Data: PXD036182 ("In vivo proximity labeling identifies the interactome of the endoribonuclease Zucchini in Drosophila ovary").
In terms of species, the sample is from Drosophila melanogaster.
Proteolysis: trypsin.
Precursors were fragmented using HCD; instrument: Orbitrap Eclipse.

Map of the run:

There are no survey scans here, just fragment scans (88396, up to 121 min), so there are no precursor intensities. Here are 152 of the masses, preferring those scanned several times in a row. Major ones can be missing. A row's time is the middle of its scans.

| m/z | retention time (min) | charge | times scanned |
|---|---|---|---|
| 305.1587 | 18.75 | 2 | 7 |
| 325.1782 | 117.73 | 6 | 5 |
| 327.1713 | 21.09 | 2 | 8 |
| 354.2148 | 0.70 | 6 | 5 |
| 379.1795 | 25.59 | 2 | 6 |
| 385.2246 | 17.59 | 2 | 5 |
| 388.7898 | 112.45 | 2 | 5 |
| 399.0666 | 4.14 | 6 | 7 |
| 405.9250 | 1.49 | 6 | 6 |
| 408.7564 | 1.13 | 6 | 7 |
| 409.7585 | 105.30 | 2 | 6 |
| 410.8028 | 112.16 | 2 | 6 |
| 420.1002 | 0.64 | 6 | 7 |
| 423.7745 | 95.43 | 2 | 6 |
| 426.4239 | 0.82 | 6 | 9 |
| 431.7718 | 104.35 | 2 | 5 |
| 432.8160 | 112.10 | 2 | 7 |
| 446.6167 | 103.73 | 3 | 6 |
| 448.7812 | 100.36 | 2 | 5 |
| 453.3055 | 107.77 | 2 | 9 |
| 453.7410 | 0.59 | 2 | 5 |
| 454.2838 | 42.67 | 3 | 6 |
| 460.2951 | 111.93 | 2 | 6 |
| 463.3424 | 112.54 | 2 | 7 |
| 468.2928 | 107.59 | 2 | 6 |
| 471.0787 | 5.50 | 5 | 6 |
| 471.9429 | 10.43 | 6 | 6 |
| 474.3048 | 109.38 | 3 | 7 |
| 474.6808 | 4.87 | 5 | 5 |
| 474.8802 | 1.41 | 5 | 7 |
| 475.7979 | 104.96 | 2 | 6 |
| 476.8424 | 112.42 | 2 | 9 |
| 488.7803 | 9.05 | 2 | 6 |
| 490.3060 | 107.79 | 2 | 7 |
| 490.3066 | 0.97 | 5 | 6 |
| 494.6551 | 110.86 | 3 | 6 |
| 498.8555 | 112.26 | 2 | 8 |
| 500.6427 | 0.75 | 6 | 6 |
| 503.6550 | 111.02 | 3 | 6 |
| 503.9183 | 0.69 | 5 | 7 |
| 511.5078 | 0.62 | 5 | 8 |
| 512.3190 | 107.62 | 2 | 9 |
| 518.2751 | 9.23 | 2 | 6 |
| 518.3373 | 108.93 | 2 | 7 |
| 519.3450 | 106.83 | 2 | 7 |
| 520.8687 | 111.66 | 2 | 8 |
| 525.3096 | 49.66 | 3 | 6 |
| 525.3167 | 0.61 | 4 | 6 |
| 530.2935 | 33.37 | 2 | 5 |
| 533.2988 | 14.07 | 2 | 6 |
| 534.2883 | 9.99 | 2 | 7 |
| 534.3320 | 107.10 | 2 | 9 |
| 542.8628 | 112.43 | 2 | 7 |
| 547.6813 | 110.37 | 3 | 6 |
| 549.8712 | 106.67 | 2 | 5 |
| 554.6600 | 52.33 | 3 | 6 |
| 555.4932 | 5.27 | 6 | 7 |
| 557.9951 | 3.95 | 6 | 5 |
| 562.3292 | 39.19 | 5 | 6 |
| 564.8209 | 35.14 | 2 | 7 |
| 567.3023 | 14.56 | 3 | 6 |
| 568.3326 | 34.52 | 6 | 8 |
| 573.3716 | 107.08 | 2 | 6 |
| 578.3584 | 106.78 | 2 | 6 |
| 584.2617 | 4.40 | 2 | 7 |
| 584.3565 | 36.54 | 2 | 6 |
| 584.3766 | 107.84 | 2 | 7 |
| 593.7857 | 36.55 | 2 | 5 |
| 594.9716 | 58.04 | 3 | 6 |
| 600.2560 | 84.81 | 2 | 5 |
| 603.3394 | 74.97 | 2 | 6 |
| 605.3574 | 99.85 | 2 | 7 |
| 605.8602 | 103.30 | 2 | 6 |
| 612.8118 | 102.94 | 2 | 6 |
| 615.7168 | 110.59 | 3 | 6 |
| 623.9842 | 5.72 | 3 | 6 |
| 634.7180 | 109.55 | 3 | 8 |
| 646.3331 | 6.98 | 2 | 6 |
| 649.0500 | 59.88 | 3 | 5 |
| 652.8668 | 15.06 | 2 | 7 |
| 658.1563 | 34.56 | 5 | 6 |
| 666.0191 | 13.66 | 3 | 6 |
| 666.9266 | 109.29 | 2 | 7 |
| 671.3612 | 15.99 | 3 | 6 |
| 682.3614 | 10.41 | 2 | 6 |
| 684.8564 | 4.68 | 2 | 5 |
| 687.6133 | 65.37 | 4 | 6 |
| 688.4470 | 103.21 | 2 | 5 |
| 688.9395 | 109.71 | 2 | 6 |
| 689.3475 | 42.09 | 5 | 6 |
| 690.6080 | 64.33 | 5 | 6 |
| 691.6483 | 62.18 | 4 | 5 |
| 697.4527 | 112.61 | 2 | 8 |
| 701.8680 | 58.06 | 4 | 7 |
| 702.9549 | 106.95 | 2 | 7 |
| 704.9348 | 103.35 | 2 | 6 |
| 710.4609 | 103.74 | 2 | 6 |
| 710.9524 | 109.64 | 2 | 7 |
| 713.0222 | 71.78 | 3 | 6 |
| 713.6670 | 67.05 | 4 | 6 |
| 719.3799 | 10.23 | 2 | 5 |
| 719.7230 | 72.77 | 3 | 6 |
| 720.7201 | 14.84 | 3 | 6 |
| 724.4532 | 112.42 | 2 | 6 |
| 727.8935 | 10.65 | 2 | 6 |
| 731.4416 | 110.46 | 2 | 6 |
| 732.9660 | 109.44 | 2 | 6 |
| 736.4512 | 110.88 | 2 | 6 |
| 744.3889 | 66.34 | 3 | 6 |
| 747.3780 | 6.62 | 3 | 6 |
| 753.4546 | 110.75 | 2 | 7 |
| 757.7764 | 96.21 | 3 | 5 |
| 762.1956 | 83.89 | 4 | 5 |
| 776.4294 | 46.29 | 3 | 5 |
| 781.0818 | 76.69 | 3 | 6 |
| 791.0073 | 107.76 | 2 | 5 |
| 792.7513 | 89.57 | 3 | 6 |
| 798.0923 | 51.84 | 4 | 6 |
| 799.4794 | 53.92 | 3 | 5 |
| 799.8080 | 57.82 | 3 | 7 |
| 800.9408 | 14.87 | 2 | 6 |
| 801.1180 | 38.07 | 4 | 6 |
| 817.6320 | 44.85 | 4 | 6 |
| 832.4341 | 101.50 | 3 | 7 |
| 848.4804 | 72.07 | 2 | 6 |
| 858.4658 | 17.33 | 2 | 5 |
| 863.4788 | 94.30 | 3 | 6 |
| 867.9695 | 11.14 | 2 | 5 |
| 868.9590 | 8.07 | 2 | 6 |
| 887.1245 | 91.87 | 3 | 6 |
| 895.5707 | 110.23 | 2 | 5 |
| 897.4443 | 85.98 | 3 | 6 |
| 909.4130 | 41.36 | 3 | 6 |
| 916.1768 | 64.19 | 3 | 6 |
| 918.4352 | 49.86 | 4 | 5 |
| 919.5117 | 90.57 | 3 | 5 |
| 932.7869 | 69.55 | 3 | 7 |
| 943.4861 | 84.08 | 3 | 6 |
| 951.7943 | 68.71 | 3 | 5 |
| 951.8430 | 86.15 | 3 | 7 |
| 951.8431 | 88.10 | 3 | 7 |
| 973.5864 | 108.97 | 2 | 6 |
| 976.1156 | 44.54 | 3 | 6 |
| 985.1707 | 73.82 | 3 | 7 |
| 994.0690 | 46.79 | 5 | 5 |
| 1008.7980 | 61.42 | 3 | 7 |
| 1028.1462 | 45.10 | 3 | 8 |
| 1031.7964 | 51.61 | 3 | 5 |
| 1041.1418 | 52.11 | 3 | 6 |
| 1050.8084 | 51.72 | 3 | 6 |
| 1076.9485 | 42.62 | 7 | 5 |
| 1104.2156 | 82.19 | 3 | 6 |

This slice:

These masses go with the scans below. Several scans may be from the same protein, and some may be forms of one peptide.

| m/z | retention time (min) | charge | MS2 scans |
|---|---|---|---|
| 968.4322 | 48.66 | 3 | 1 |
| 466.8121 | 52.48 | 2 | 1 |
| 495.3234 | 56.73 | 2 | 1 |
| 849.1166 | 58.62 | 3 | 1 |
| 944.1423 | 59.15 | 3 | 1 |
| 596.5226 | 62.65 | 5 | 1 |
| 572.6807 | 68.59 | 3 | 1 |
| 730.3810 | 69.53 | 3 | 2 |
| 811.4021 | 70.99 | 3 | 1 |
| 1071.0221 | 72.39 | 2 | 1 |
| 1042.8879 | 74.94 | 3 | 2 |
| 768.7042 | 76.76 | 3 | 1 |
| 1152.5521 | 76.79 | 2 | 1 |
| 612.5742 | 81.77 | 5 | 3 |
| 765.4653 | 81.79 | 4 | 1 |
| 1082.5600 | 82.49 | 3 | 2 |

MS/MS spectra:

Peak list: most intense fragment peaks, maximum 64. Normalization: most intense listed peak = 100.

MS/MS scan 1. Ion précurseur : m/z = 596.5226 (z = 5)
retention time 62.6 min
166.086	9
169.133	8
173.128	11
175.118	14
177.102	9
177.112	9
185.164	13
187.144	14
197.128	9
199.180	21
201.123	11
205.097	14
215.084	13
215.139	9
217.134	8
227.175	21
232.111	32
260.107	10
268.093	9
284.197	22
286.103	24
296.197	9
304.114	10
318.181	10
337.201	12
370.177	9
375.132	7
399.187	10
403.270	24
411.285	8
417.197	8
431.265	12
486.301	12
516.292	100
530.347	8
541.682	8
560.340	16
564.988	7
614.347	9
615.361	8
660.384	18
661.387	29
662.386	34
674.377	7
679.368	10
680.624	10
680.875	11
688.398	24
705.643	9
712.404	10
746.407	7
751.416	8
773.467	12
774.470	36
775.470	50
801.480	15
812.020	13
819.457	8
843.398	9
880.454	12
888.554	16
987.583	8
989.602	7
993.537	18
Top candidate: C(cam)VDNDKLLVC(cam)YIRDVKSVLQVNSLK
Match confidence: 90%
Annotation:
a2 232.111
b2 260.107
b3 375.132
y5 560.340
y17^3+ 674.377
y6 688.398
y7 801.480
y9 987.583

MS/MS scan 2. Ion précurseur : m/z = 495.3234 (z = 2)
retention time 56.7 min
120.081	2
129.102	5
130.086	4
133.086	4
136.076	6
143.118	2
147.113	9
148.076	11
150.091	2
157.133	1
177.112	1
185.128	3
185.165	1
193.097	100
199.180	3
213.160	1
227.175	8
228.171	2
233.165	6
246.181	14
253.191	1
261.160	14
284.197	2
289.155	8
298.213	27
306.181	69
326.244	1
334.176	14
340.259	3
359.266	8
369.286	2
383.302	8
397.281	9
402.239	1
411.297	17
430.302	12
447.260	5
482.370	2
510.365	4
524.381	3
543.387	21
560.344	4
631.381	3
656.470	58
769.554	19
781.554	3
Top candidate: (cam)-YLILAIVK
Match confidence: 85%
Annotation:
y1-H2O 129.102
y1-NH3 130.086
Imm-Y 136.076
y1 147.113
internal-LA-CO 157.133
internal-LA 185.128
internal-IV-CO 185.165
a1 193.097
internal-LI-CO 199.180
internal-IV 213.160
internal-LI 227.175
y2-H2O 228.171
y2 246.181
internal-AIV 284.197
internal-ILA 298.213
a2 306.181
b2 334.176
internal-LIL 340.259
y3 359.266
internal-LAIV 397.281
internal-LILA 411.297
y4 430.302
b3 447.260
y5 543.387
b4 560.344
b5 631.381
y6 656.470
y7 769.554

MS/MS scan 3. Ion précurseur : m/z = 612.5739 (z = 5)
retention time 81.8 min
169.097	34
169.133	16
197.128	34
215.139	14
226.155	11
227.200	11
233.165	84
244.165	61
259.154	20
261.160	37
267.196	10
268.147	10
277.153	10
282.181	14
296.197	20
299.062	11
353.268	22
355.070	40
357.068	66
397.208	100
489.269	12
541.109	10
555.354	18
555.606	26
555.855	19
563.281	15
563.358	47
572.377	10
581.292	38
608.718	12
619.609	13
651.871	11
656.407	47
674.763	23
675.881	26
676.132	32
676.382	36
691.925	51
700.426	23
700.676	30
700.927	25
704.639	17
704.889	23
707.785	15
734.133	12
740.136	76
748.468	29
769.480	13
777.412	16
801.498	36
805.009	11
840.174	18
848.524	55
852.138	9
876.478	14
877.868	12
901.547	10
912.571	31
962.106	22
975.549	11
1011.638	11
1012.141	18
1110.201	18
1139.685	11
Top candidate: IFPALDPSPVVVKSLLASVGNRLILSKPK
Match confidence: 99%
Annotation:
internal-PA 169.097
internal-PV-CO 169.133
internal-PV 197.128
y2-H2O 226.155
a2 233.165
y2 244.165
b2 261.160
internal-PAL 282.181
internal-PVV 296.197
internal-PALD 397.208
y5-NH3 555.354
y10^2+ 563.358
y5 572.377
internal-PALDPS 581.292
y17^3+ 608.718
y12^2+ 656.407
y19^3+ 674.763
y13^2+ 691.925
y20^3+ 707.785
y21^3+ 740.136
y14^2+ 748.468
y23^3+ 801.498
y15^2+ 805.009
y16^2+ 848.524
y17^2+ 912.571
y18^2+ 962.106
y19^2+ 1011.638
y19^2+ iso1 1012.141

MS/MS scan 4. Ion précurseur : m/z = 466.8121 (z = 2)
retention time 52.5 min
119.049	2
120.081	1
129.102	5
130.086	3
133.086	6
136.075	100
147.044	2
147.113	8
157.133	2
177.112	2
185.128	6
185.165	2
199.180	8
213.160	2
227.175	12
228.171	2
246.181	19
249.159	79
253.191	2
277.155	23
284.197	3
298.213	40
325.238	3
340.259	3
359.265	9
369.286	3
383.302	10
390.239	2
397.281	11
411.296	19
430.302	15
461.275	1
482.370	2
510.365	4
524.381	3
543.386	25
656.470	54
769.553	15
Relative to scan 2, the neutral mass is about 57.02 Da lighter. Shared peaks include scan 2's y1, y2, y3, y4, y5, y6 and y7. Moved by the same mass: that scan's b2 to 277.155, b3 to 390.239.
Top candidate: YLILAIVK
Match confidence: 99%
Annotation:
y1-H2O 129.102
y1-NH3 130.086
Imm-Y 136.075
y1 147.113
internal-LA-CO 157.133
internal-LA 185.128
internal-IV-CO 185.165
internal-LI-CO 199.180
internal-IV 213.160
internal-LI 227.175
y2-H2O 228.171
y2 246.181
a2 249.159
b2 277.155
internal-AIV 284.197
internal-ILA 298.213
internal-LIL 340.259
y3 359.265
b3 390.239
internal-LAIV 397.281
internal-LILA 411.296
y4 430.302
y5 543.386
y6 656.470
y7 769.553

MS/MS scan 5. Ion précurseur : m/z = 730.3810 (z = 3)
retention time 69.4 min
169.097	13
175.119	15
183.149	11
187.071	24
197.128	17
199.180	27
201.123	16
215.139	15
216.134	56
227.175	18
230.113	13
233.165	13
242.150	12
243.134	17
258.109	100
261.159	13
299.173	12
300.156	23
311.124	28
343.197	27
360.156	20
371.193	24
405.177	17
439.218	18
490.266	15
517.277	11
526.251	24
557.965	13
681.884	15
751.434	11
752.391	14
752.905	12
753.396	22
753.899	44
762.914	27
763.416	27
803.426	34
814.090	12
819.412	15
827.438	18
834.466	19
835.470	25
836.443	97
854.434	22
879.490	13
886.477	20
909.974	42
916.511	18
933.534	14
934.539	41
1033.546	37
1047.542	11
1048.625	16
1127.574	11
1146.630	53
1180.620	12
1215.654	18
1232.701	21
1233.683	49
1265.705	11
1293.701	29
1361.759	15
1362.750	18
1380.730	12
Top candidate: AGEIFPASVLRFDFISKYE
Match confidence: 90%
Annotation:
a3 230.113
b3 258.109
internal-GEI 300.156
y2 311.124
a4 343.197
b4 371.193
y3 439.218
y4 526.251
y12^2+ 752.391
y14-H2O^2+ 827.438
y14^2+ 836.443
b9-H2O 854.434
y15^2+ 909.974

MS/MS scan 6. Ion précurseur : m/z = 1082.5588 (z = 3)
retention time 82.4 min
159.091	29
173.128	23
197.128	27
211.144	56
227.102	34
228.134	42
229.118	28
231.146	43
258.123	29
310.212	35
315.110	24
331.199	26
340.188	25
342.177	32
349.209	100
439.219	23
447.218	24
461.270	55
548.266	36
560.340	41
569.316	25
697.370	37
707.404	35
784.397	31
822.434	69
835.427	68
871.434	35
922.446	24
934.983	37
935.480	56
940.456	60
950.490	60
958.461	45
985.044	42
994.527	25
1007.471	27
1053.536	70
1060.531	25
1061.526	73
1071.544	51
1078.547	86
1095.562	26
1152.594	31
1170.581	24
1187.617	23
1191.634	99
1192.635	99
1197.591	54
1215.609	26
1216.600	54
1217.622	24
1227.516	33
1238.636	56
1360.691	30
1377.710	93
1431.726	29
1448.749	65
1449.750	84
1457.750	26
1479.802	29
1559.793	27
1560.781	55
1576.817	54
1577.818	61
Top candidate: IPVVC(cam)QSSSIGSLGANVQAWIQQDFVNSLK
Match confidence: 95%
Annotation:
Imm-W 159.091
internal-PV 197.128
b2 211.144
internal-VQ 228.134
internal-AW 258.123
b3 310.212
internal-NVQ 342.177
y4 461.270
y5 560.340
b5 569.316
b6 697.370
y6 707.404
b7 784.397
y7 822.434
b8 871.434
b9-H2O 940.456
y8 950.490
b9 958.461
b10-H2O 1053.536
y9-H2O 1060.531
y9-NH3 1061.526
b10 1071.544
y9 1078.547
y10 1191.634
y10 iso1 1192.635
b12-H2O 1197.591
b12 1215.609
y11-NH3 1360.691
y11 1377.710
y12-NH3 1431.726
y12 1448.749
y12 iso1 1449.750
y13-NH3 1559.793
y13 1576.817
y13 iso1 1577.818

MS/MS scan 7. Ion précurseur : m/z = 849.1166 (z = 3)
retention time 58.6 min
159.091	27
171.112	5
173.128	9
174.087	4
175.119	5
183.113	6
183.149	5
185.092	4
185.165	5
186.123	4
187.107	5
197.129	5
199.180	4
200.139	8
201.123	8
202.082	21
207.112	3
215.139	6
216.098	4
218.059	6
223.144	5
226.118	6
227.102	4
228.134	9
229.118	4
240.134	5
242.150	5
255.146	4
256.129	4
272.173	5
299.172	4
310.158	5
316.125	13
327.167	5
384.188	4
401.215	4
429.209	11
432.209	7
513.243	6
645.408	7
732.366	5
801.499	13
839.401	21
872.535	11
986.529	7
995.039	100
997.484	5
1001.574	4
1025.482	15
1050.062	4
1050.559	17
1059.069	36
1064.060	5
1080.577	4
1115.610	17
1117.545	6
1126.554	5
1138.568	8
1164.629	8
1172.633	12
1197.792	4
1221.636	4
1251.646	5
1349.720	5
Top candidate: NSNIQPC(cam)LRIANYEAGVLFLPR
Match confidence: 99%
Annotation:
a2 174.087
y1 175.119
internal-NI-CO 200.139
b2 202.082
internal-QP 226.118
internal-NI 228.134
internal-IQ 242.150
y2-NH3 255.146
y2 272.173
internal-IAN 299.172
b3 316.125
a4 401.215
b4 429.209
y5 645.408
y7 801.499
y8 872.535
y17-NH3^2+ 986.529
y17^2+ 995.039
y9 1001.574
y18-H2O^2+ 1050.062
y18-NH3^2+ 1050.559
y18^2+ 1059.069
y19^2+ 1115.610
y20^2+ 1172.633
y12 1349.720

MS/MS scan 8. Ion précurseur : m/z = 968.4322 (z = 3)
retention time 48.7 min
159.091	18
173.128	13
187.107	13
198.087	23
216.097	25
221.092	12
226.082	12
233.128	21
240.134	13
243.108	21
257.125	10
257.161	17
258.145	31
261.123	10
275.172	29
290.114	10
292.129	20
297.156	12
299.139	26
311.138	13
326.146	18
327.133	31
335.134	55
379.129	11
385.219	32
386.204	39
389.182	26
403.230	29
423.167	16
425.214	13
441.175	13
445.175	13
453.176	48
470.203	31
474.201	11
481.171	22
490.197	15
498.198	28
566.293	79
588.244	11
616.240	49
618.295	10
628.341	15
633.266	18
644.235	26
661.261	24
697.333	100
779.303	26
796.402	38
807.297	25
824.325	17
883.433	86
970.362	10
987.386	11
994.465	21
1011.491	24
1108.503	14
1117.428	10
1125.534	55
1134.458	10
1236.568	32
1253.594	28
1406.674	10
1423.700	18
Top candidate: YGNYYYYFMNTGLQNQSVMYQQK
Match confidence: 99%
Annotation:
internal-SV 187.107
internal-NT-H2O 198.087
internal-NT 216.097
b2 221.092
internal-QN 243.108
internal-QQ 257.125
y2-H2O 257.161
y2-NH3 258.145
y2 275.172
internal-YQ 292.129
internal-YY-CO 299.139
internal-YF 311.138
internal-YY 327.133
b3 335.134
y3-H2O 385.219
y3-NH3 386.204
y3 403.230
internal-MYQ 423.167
internal-NYY 441.175
a4 470.203
internal-YYF 474.201
b4-NH3 481.171
internal-YYY 490.197
b4 498.198
y4 566.293
y10-H2O^2+ 618.295
a5 633.266
b5-NH3 644.235
b5 661.261
y5 697.333
y6 796.402
b6-NH3 807.297
b6 824.325
y7 883.433
b7-NH3 970.362
b7 987.386
y8-NH3 994.465
y8 1011.491
y9-NH3 1108.503
b8-NH3 1117.428
y9 1125.534
b8 1134.458
y10-NH3 1236.568
y10 1253.594
y12-NH3 1406.674
y12 1423.700

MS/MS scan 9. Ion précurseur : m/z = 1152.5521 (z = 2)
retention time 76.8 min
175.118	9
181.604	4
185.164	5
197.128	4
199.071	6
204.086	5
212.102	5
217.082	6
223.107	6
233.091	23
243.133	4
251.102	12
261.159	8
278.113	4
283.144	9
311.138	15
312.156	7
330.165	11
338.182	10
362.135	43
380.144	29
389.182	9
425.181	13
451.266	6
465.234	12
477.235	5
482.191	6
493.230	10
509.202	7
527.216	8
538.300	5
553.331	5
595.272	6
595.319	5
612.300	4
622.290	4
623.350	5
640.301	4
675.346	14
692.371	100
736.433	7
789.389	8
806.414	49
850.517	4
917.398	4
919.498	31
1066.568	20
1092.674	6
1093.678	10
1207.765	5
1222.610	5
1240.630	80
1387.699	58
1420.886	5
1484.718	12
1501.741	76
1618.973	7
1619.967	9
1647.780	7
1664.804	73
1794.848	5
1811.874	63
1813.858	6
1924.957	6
Top candidate: YSEIFYNFSSFLNPGSIYR
Match confidence: 99%
Annotation:
y1 175.118
internal-SE-H2O 199.071
internal-NP 212.102
internal-SE 217.082
a2 223.107
b2-H2O 233.091
internal-EI 243.133
b2 251.102
internal-IF 261.159
internal-YN 278.113
internal-FY-CO 283.144
internal-FY 311.138
internal-SEI-H2O 312.156
internal-SEI 330.165
y2 338.182
b3-H2O 362.135
b3 380.144
internal-FYN 425.181
y3 451.266
a4 465.234
internal-SEIF 477.235
b4 493.230
y4 538.300
y5 595.319
y11-NH3^2+ 612.300
b5-H2O 622.290
b5 640.301
y6-NH3 675.346
y6 692.371
y7-NH3 789.389
y7 806.414
b7 917.398
y8 919.498
y9 1066.568
y11-H2O 1222.610
y11 1240.630
y12 1387.699
y13-NH3 1484.718
y13 1501.741
y14-NH3 1647.780
y14 1664.804
y15-NH3 1794.848
y15 1811.874
y16 1924.957

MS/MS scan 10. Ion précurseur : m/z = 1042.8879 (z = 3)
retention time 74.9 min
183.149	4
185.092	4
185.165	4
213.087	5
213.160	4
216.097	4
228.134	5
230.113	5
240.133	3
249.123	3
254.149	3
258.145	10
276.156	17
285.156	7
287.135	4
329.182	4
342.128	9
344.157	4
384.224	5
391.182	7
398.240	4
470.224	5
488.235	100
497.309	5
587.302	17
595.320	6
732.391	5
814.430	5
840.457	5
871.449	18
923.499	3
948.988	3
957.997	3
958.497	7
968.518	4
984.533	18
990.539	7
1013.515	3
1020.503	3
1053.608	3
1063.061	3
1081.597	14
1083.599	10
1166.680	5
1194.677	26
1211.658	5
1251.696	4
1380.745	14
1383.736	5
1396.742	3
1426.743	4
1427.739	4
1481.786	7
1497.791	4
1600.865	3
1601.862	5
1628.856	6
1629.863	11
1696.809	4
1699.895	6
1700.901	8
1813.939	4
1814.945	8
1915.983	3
Top candidate: DTSGPILRQLIGETFANTQVIGNIVPDEK via the M+1 peak
Match confidence: 99%
Annotation:
internal-PD-CO 185.092
internal-VI-CO 185.165
internal-PD 213.087
internal-VI 213.160
internal-NT 216.097
internal-QV 228.134
internal-TQ 230.113
internal-TF 249.123
y2-H2O 258.145
y2 276.156
internal-IGN 285.156
internal-ANT 287.135
internal-TQV 329.182
internal-PDE 342.128
internal-NTQ 344.157
internal-VIGN 384.224
y3 391.182
internal-QVIG 398.240
y4-H2O 470.224
y4 488.235
y5 587.302
b14-H2O^2+ 732.391
y7 814.430
b8 840.457
y8 871.449
b18-H2O^2+ 948.988
b18^2+ 957.997
b18^2+ iso1 958.497
b9 968.518
y9 984.533
b19-NH3^2+ 1013.515
a10 1053.608
b10 1081.597
y10 1083.599
a11 1166.680
b11 1194.677
y11 1211.658
b12 1251.696
b13 1380.745
y13 1426.743
y13 iso1 1427.739
b14 1481.786
y14 1497.791
a15 1600.865
a15 iso1 1601.862
b15 1628.856
b15 iso1 1629.863
b16 1699.895
b16 iso1 1700.901
b17 1813.939
b17 iso1 1814.945

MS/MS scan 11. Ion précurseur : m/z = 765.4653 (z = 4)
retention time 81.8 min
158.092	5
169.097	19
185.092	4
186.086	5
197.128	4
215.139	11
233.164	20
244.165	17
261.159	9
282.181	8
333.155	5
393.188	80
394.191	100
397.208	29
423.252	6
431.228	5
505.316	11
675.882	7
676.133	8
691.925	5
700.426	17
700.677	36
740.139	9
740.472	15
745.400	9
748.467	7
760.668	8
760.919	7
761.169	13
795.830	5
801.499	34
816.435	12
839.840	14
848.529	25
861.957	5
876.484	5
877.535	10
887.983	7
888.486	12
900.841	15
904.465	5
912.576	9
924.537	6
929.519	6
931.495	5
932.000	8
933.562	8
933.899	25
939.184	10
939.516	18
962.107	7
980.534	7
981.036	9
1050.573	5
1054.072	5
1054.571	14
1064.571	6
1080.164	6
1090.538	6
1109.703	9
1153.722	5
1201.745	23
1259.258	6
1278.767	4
The same neutral mass as scan 3, in a different charge state and at about the same time. Shared peaks include scan 3's y2, y13^2+, y14^2+, y16^2+, y17^2+, y18^2+, y21^3+ and y23^3+.
Top candidate: IFPALDPSPVVVKSLLASVGNRLILSKPK
Match confidence: 90%
Annotation:
a2 233.164
y2 244.165
b2 261.159
internal-PAL 282.181
internal-PALD 397.208
y13^2+ 691.925
y27^4+ 700.426
y27^4+ iso1 700.677
y21^3+ 740.139
y21^3+ iso1 740.472
y14^2+ 748.467
y23^3+ 801.499
y24^3+ 839.840
y16^2+ 848.529
y25^3+ 877.535
y17^2+ 912.576
y27^3+ 933.562
y27^3+ iso1 933.899
y18^2+ 962.107
y21^2+ 1109.703
y23^2+ 1201.745
y24^2+ 1259.258

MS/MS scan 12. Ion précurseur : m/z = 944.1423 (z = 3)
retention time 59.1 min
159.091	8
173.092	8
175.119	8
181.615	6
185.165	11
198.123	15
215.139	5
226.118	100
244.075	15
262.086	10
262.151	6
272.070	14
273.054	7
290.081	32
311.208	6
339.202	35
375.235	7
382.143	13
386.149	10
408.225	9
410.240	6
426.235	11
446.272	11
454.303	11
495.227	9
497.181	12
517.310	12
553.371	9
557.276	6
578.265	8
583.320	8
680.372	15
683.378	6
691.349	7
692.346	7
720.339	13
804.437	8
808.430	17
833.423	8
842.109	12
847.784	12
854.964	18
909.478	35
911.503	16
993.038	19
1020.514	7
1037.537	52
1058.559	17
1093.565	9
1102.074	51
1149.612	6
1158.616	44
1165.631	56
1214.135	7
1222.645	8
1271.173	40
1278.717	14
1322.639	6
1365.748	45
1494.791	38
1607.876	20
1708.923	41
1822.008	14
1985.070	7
Top candidate: EC(cam)PQLSMYITLESIKQTQYAALSR
Match confidence: 99%
Annotation:
y1 175.119
internal-PQ-CO 198.123
internal-IT 215.139
internal-PQ 226.118
a2 262.086
y2 262.151
b2-H2O 272.070
b2 290.081
internal-PQL 339.202
y3 375.235
internal-SMY 382.143
internal-C(cam)PQ 386.149
internal-PQLS 426.235
y4 446.272
internal-LSMY 495.227
b4-H2O 497.181
y5 517.310
internal-PQLSM 557.276
y10^2+ 583.320
y6 680.372
y12^2+ 683.378
internal-PQLSMY 720.339
y14^2+ 804.437
y7 808.430
y22^3+ 847.784
y15^2+ 854.964
y8 909.478
y16^2+ 911.503
y17^2+ 993.038
y9-NH3 1020.514
y9 1037.537
y18^2+ 1058.559
y19-NH3^2+ 1093.565
y19^2+ 1102.074
y20-H2O^2+ 1149.612
y20^2+ 1158.616
y10 1165.631
y21-NH3^2+ 1214.135
y21^2+ 1222.645
y22^2+ 1271.173
y11 1278.717
y12 1365.748
y13 1494.791
y14 1607.876
y15 1708.923
y16 1822.008
y17 1985.070

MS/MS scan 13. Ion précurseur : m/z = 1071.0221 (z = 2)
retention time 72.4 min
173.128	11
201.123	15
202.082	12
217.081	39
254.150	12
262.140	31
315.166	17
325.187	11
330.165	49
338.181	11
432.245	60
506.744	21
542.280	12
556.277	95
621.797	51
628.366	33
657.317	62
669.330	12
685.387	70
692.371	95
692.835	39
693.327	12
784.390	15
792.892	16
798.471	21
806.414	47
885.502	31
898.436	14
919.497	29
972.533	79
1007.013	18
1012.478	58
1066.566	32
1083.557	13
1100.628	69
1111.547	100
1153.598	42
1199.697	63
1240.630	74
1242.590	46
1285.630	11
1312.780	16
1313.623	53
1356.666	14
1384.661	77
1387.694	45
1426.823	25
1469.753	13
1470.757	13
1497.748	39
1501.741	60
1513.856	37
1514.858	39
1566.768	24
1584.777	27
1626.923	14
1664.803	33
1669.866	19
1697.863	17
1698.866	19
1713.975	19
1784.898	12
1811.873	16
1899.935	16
Against scan 9, this peptide measures about 163.06 Da lighter. Shared peaks include that scan's y7, y8, y9, y11, y12, y13, y14 and y15. Moved by the same mass: that scan's b3 to 217.081 (b2 here), b4 to 330.165 (b3 here).
Top candidate: SEIFYNFSSFLNPGSIYR
Match confidence: 99%
Annotation:
b2 217.081
internal-LNP 325.187
b3 330.165
y2 338.181
y6 692.371
y7 806.414
y8 919.497
y9 1066.566
y10 1153.598
y11 1240.630
y12 1387.694
y13 1501.741
y14 1664.803
y15 1811.873

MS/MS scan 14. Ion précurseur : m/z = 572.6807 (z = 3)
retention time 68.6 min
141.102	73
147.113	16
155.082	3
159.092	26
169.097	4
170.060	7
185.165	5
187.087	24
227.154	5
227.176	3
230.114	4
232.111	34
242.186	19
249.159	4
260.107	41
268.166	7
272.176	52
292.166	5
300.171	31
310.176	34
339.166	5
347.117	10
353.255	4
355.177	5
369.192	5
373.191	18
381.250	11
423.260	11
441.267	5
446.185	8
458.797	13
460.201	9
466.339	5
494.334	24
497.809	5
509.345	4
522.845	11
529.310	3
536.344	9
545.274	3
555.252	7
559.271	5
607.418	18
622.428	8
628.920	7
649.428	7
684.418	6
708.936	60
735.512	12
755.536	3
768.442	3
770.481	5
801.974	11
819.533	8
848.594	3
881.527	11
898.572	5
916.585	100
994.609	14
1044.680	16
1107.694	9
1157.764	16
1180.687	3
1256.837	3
Top candidate: LWC(cam)VLKPGLLLIYK
Match confidence: 99%
Annotation:
y1 147.113
internal-PG 155.082
Imm-W 159.092
internal-LL 227.176
internal-C(cam)V-CO 232.111
internal-LK 242.186
internal-C(cam)V 260.107
internal-PGL 268.166
a2 272.176
y2-H2O 292.166
b2 300.171
y2 310.176
internal-WC(cam) 347.117
internal-C(cam)VL 373.191
internal-PGLL 381.250
y3 423.260
internal-WC(cam)V 446.185
y8^2+ 458.797
b3 460.201
internal-PGLLL 494.334
y9^2+ 522.845
y4 536.344
b4 559.271
internal-PGLLLI 607.418
y11^2+ 628.920
y5 649.428
y12^2+ 708.936
y13^2+ 801.974
y7 819.533
y8 916.585
y9 1044.680
y10 1157.764
b10 1180.687
y11 1256.837

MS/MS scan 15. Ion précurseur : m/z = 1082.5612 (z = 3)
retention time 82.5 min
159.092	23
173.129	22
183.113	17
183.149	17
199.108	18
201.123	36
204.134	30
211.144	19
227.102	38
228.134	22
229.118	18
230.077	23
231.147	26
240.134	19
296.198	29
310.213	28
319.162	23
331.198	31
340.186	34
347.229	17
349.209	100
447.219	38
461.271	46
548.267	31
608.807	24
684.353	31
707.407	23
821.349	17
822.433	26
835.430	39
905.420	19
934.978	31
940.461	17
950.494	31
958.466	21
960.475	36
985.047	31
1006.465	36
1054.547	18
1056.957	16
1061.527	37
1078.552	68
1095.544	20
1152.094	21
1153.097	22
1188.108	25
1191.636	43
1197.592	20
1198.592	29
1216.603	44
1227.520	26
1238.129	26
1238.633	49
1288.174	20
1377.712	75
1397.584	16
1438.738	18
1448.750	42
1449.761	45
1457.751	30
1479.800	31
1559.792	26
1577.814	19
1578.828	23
The same precursor as scan 6 and at about the same time. Shared peaks include scan 6's y4, y6, y7, y8, y9, y10, y11 and y12.
Top candidate: IPVVC(cam)QSSSIGSLGANVQAWIQQDFVNSLK
Match confidence: 90%
Annotation:
Imm-W 159.092
a2 183.149
b2 211.144
internal-PVV 296.198
b3 310.213
y3 347.229
y4 461.271
y6 707.407
y7 822.433
b9-H2O 940.461
y8 950.494
b9 958.466
y9-NH3 1061.527
y9 1078.552
y10 1191.636
b12-H2O 1197.592
b12-H2O iso1 1198.592
y11 1377.712
b15-H2O 1438.738
y12 1448.750
y12 iso1 1449.761
y13-NH3 1559.792

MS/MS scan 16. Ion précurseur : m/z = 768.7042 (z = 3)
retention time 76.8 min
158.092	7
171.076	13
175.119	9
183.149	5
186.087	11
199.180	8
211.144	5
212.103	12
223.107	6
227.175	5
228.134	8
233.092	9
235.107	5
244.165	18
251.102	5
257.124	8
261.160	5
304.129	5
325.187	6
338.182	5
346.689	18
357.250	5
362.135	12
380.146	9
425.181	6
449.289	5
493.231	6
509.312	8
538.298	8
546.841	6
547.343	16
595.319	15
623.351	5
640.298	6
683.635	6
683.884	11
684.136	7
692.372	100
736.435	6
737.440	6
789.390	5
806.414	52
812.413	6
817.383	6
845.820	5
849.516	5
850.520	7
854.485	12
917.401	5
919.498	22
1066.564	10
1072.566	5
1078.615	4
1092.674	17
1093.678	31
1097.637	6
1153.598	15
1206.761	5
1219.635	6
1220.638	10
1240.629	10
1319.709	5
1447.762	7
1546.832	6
The same neutral mass as scan 9, at another charge and at about the same time. Recurring here: scan 9's y2, y4, y5, y6, y7, y8, y9 and y11.
Top candidate: YSEIFYNFSSFLNPGSIYR
Match confidence: 99%
Annotation:
y1-NH3 158.092
y1 175.119
internal-NP 212.103
a2 223.107
internal-LN 228.134
b2-H2O 233.092
internal-FS 235.107
b2 251.102
internal-IF 261.160
internal-LNP 325.187
y2 338.182
y6^2+ 346.689
b3-H2O 362.135
b3 380.146
internal-FYN 425.181
b4 493.231
y4 538.298
y5 595.319
b5 640.298
y6 692.372
y7-NH3 789.390
y7 806.414
b7 917.401
y8 919.498
y9 1066.564
y10 1153.598
y11 1240.629

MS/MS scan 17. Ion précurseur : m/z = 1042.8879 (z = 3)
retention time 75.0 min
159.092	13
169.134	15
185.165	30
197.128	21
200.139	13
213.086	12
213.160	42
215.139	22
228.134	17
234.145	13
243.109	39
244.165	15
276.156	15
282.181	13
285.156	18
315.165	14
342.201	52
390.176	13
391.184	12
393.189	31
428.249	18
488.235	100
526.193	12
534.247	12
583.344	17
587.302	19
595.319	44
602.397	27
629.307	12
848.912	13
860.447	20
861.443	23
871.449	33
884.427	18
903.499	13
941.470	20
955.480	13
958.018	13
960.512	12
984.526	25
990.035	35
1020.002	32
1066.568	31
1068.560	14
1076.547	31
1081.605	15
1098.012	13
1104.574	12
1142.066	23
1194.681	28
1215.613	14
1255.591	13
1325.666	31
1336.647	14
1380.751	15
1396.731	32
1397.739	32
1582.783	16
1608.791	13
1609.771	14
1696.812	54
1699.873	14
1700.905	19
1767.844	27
Top candidate: DTSGPILRQLIGETFANTQVIGNIVPDEK via the M+1 peak
Match confidence: 90%
Annotation:
y2 276.156
internal-IGN 285.156
y3 391.184
y4 488.235
y5 587.302
y8 871.449
y9 984.526
y10-NH3 1066.568
b10 1081.605
b11 1194.681
b13 1380.751

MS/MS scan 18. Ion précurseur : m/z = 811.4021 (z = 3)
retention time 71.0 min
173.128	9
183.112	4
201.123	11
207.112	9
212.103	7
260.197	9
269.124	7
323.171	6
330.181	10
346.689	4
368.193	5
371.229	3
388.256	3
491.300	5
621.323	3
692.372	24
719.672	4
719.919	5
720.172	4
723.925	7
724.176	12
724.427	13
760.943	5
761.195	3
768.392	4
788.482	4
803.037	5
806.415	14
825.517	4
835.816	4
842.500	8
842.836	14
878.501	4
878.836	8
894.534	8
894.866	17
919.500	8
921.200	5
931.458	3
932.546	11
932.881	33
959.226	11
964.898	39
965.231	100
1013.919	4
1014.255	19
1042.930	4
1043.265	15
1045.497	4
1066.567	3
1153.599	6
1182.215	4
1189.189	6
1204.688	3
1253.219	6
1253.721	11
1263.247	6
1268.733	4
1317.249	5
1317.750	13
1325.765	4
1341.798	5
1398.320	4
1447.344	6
Against scan 16, the neutral mass is about 128.09 Da heavier. The peaks in common include scan 16's y6, y6^2+, y7, y8, y9 and y10. Moved by the same mass: scan 16's b4 to 621.323 (b5 here), b5 to 768.392 (b6 here), b7 to 1045.497 (b8 here).
Top candidate: KYSEIFYNFSSFLNPGSIYR
Match confidence: 90%
Annotation:
y6^2+ 346.689
b5 621.323
y6 692.372
b6 768.392
y7 806.415
y8 919.500
b7 931.458
b8 1045.497
y9 1066.567
y10 1153.599

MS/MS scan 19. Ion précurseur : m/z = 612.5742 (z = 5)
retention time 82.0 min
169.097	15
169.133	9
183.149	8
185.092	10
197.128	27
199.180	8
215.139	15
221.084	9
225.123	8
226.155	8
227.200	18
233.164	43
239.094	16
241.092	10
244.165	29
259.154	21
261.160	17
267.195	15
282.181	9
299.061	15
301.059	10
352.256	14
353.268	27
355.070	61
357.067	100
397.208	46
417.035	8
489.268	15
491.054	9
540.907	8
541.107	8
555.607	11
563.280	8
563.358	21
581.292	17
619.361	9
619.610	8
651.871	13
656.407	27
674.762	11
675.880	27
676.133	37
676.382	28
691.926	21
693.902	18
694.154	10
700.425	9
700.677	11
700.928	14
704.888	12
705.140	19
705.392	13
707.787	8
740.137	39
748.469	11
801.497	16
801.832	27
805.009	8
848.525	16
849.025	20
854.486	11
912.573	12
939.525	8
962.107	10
Same precursor as scan 3 and at about the same time. Recurring here: that scan's y15^2+, y16^2+, y17^2+, y18^2+, y19^3+, y20^3+, y21^3+ and y23^3+.
Top candidate: IFPALDPSPVVVKSLLASVGNRLILSKPK
Match confidence: 99%
Annotation:
y2-H2O 226.155
a2 233.164
y2 244.165
b2 261.160
internal-PAL 282.181
internal-PALD 397.208
y10^2+ 563.358
internal-PALDPS 581.292
y12^2+ 656.407
y19^3+ 674.762
y13^2+ 691.926
y20^3+ 707.787
y21^3+ 740.137
y14^2+ 748.469
y23^3+ 801.497
y23^3+ iso1 801.832
y15^2+ 805.009
y16^2+ 848.525
y16^2+ iso1 849.025
y17^2+ 912.573
y18^2+ 962.107

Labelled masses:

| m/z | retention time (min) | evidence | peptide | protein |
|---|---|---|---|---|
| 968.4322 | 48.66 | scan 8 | YGNYYYYFMNTGLQNQSVMYQQK | Prolyl endopeptidase (Q9VKW5) |
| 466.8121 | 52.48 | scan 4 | YLILAIVK | Prolyl endopeptidase (Q9VKW5) |
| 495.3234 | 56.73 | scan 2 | (cam)-YLILAIVK | Prolyl endopeptidase (Q9VKW5) |
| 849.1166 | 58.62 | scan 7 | NSNIQPC(cam)LRIANYEAGVLFLPR | Tdp1 |
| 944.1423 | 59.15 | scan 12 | EC(cam)PQLSMYITLESIKQTQYAALSR | cin |
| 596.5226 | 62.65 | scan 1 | C(cam)VDNDKLLVC(cam)YIRDVKSVLQVNSLK | Prolyl endopeptidase (Q9VKW5) |
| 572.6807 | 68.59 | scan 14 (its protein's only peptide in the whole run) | LWC(cam)VLKPGLLLIYK | Orp8 (rests on one peptide) |
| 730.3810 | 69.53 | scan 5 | AGEIFPASVLRFDFISKYE | cin |
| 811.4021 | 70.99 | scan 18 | KYSEIFYNFSSFLNPGSIYR | Prolyl endopeptidase (Q9VKW5) |
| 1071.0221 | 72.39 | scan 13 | SEIFYNFSSFLNPGSIYR | Prolyl endopeptidase (Q9VKW5) |
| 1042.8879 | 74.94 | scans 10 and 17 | DTSGPILRQLIGETFANTQVIGNIVPDEK via the M+1 peak | cin |
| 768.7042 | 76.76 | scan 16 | YSEIFYNFSSFLNPGSIYR | Prolyl endopeptidase (Q9VKW5) |
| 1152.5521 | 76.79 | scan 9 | YSEIFYNFSSFLNPGSIYR | Prolyl endopeptidase (Q9VKW5) |
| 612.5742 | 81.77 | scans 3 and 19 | IFPALDPSPVVVKSLLASVGNRLILSKPK | cin |
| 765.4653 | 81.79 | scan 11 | IFPALDPSPVVVKSLLASVGNRLILSKPK | cin |
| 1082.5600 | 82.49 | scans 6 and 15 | IPVVC(cam)QSSSIGSLGANVQAWIQQDFVNSLK | Tdp1 |

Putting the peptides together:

- Scans 1, 2, 4, 8, 9, 13, 16 and 18: 6 peptides of Prolyl endopeptidase (Dmel\CG5355, Q9VKW5). These scans cover residues 126-148, 292-299, 387-411 and 434-453 of its 756 residues.
- Scans 3, 5, 10, 11, 12, 17 and 19: 4 peptides of Molybdenum cofactor synthesis protein cinnamon (cin, P39205). These scans cover residues 22-50, 94-117, 336-364 and 583-601 of its 601 residues.
- Scans 6, 7 and 15: 2 peptides of Tyrosyl-DNA phosphodiesterase 1 (Tdp1, Q9VQM4). These scans cover residues 379-408 and 514-535 of its 580 residues.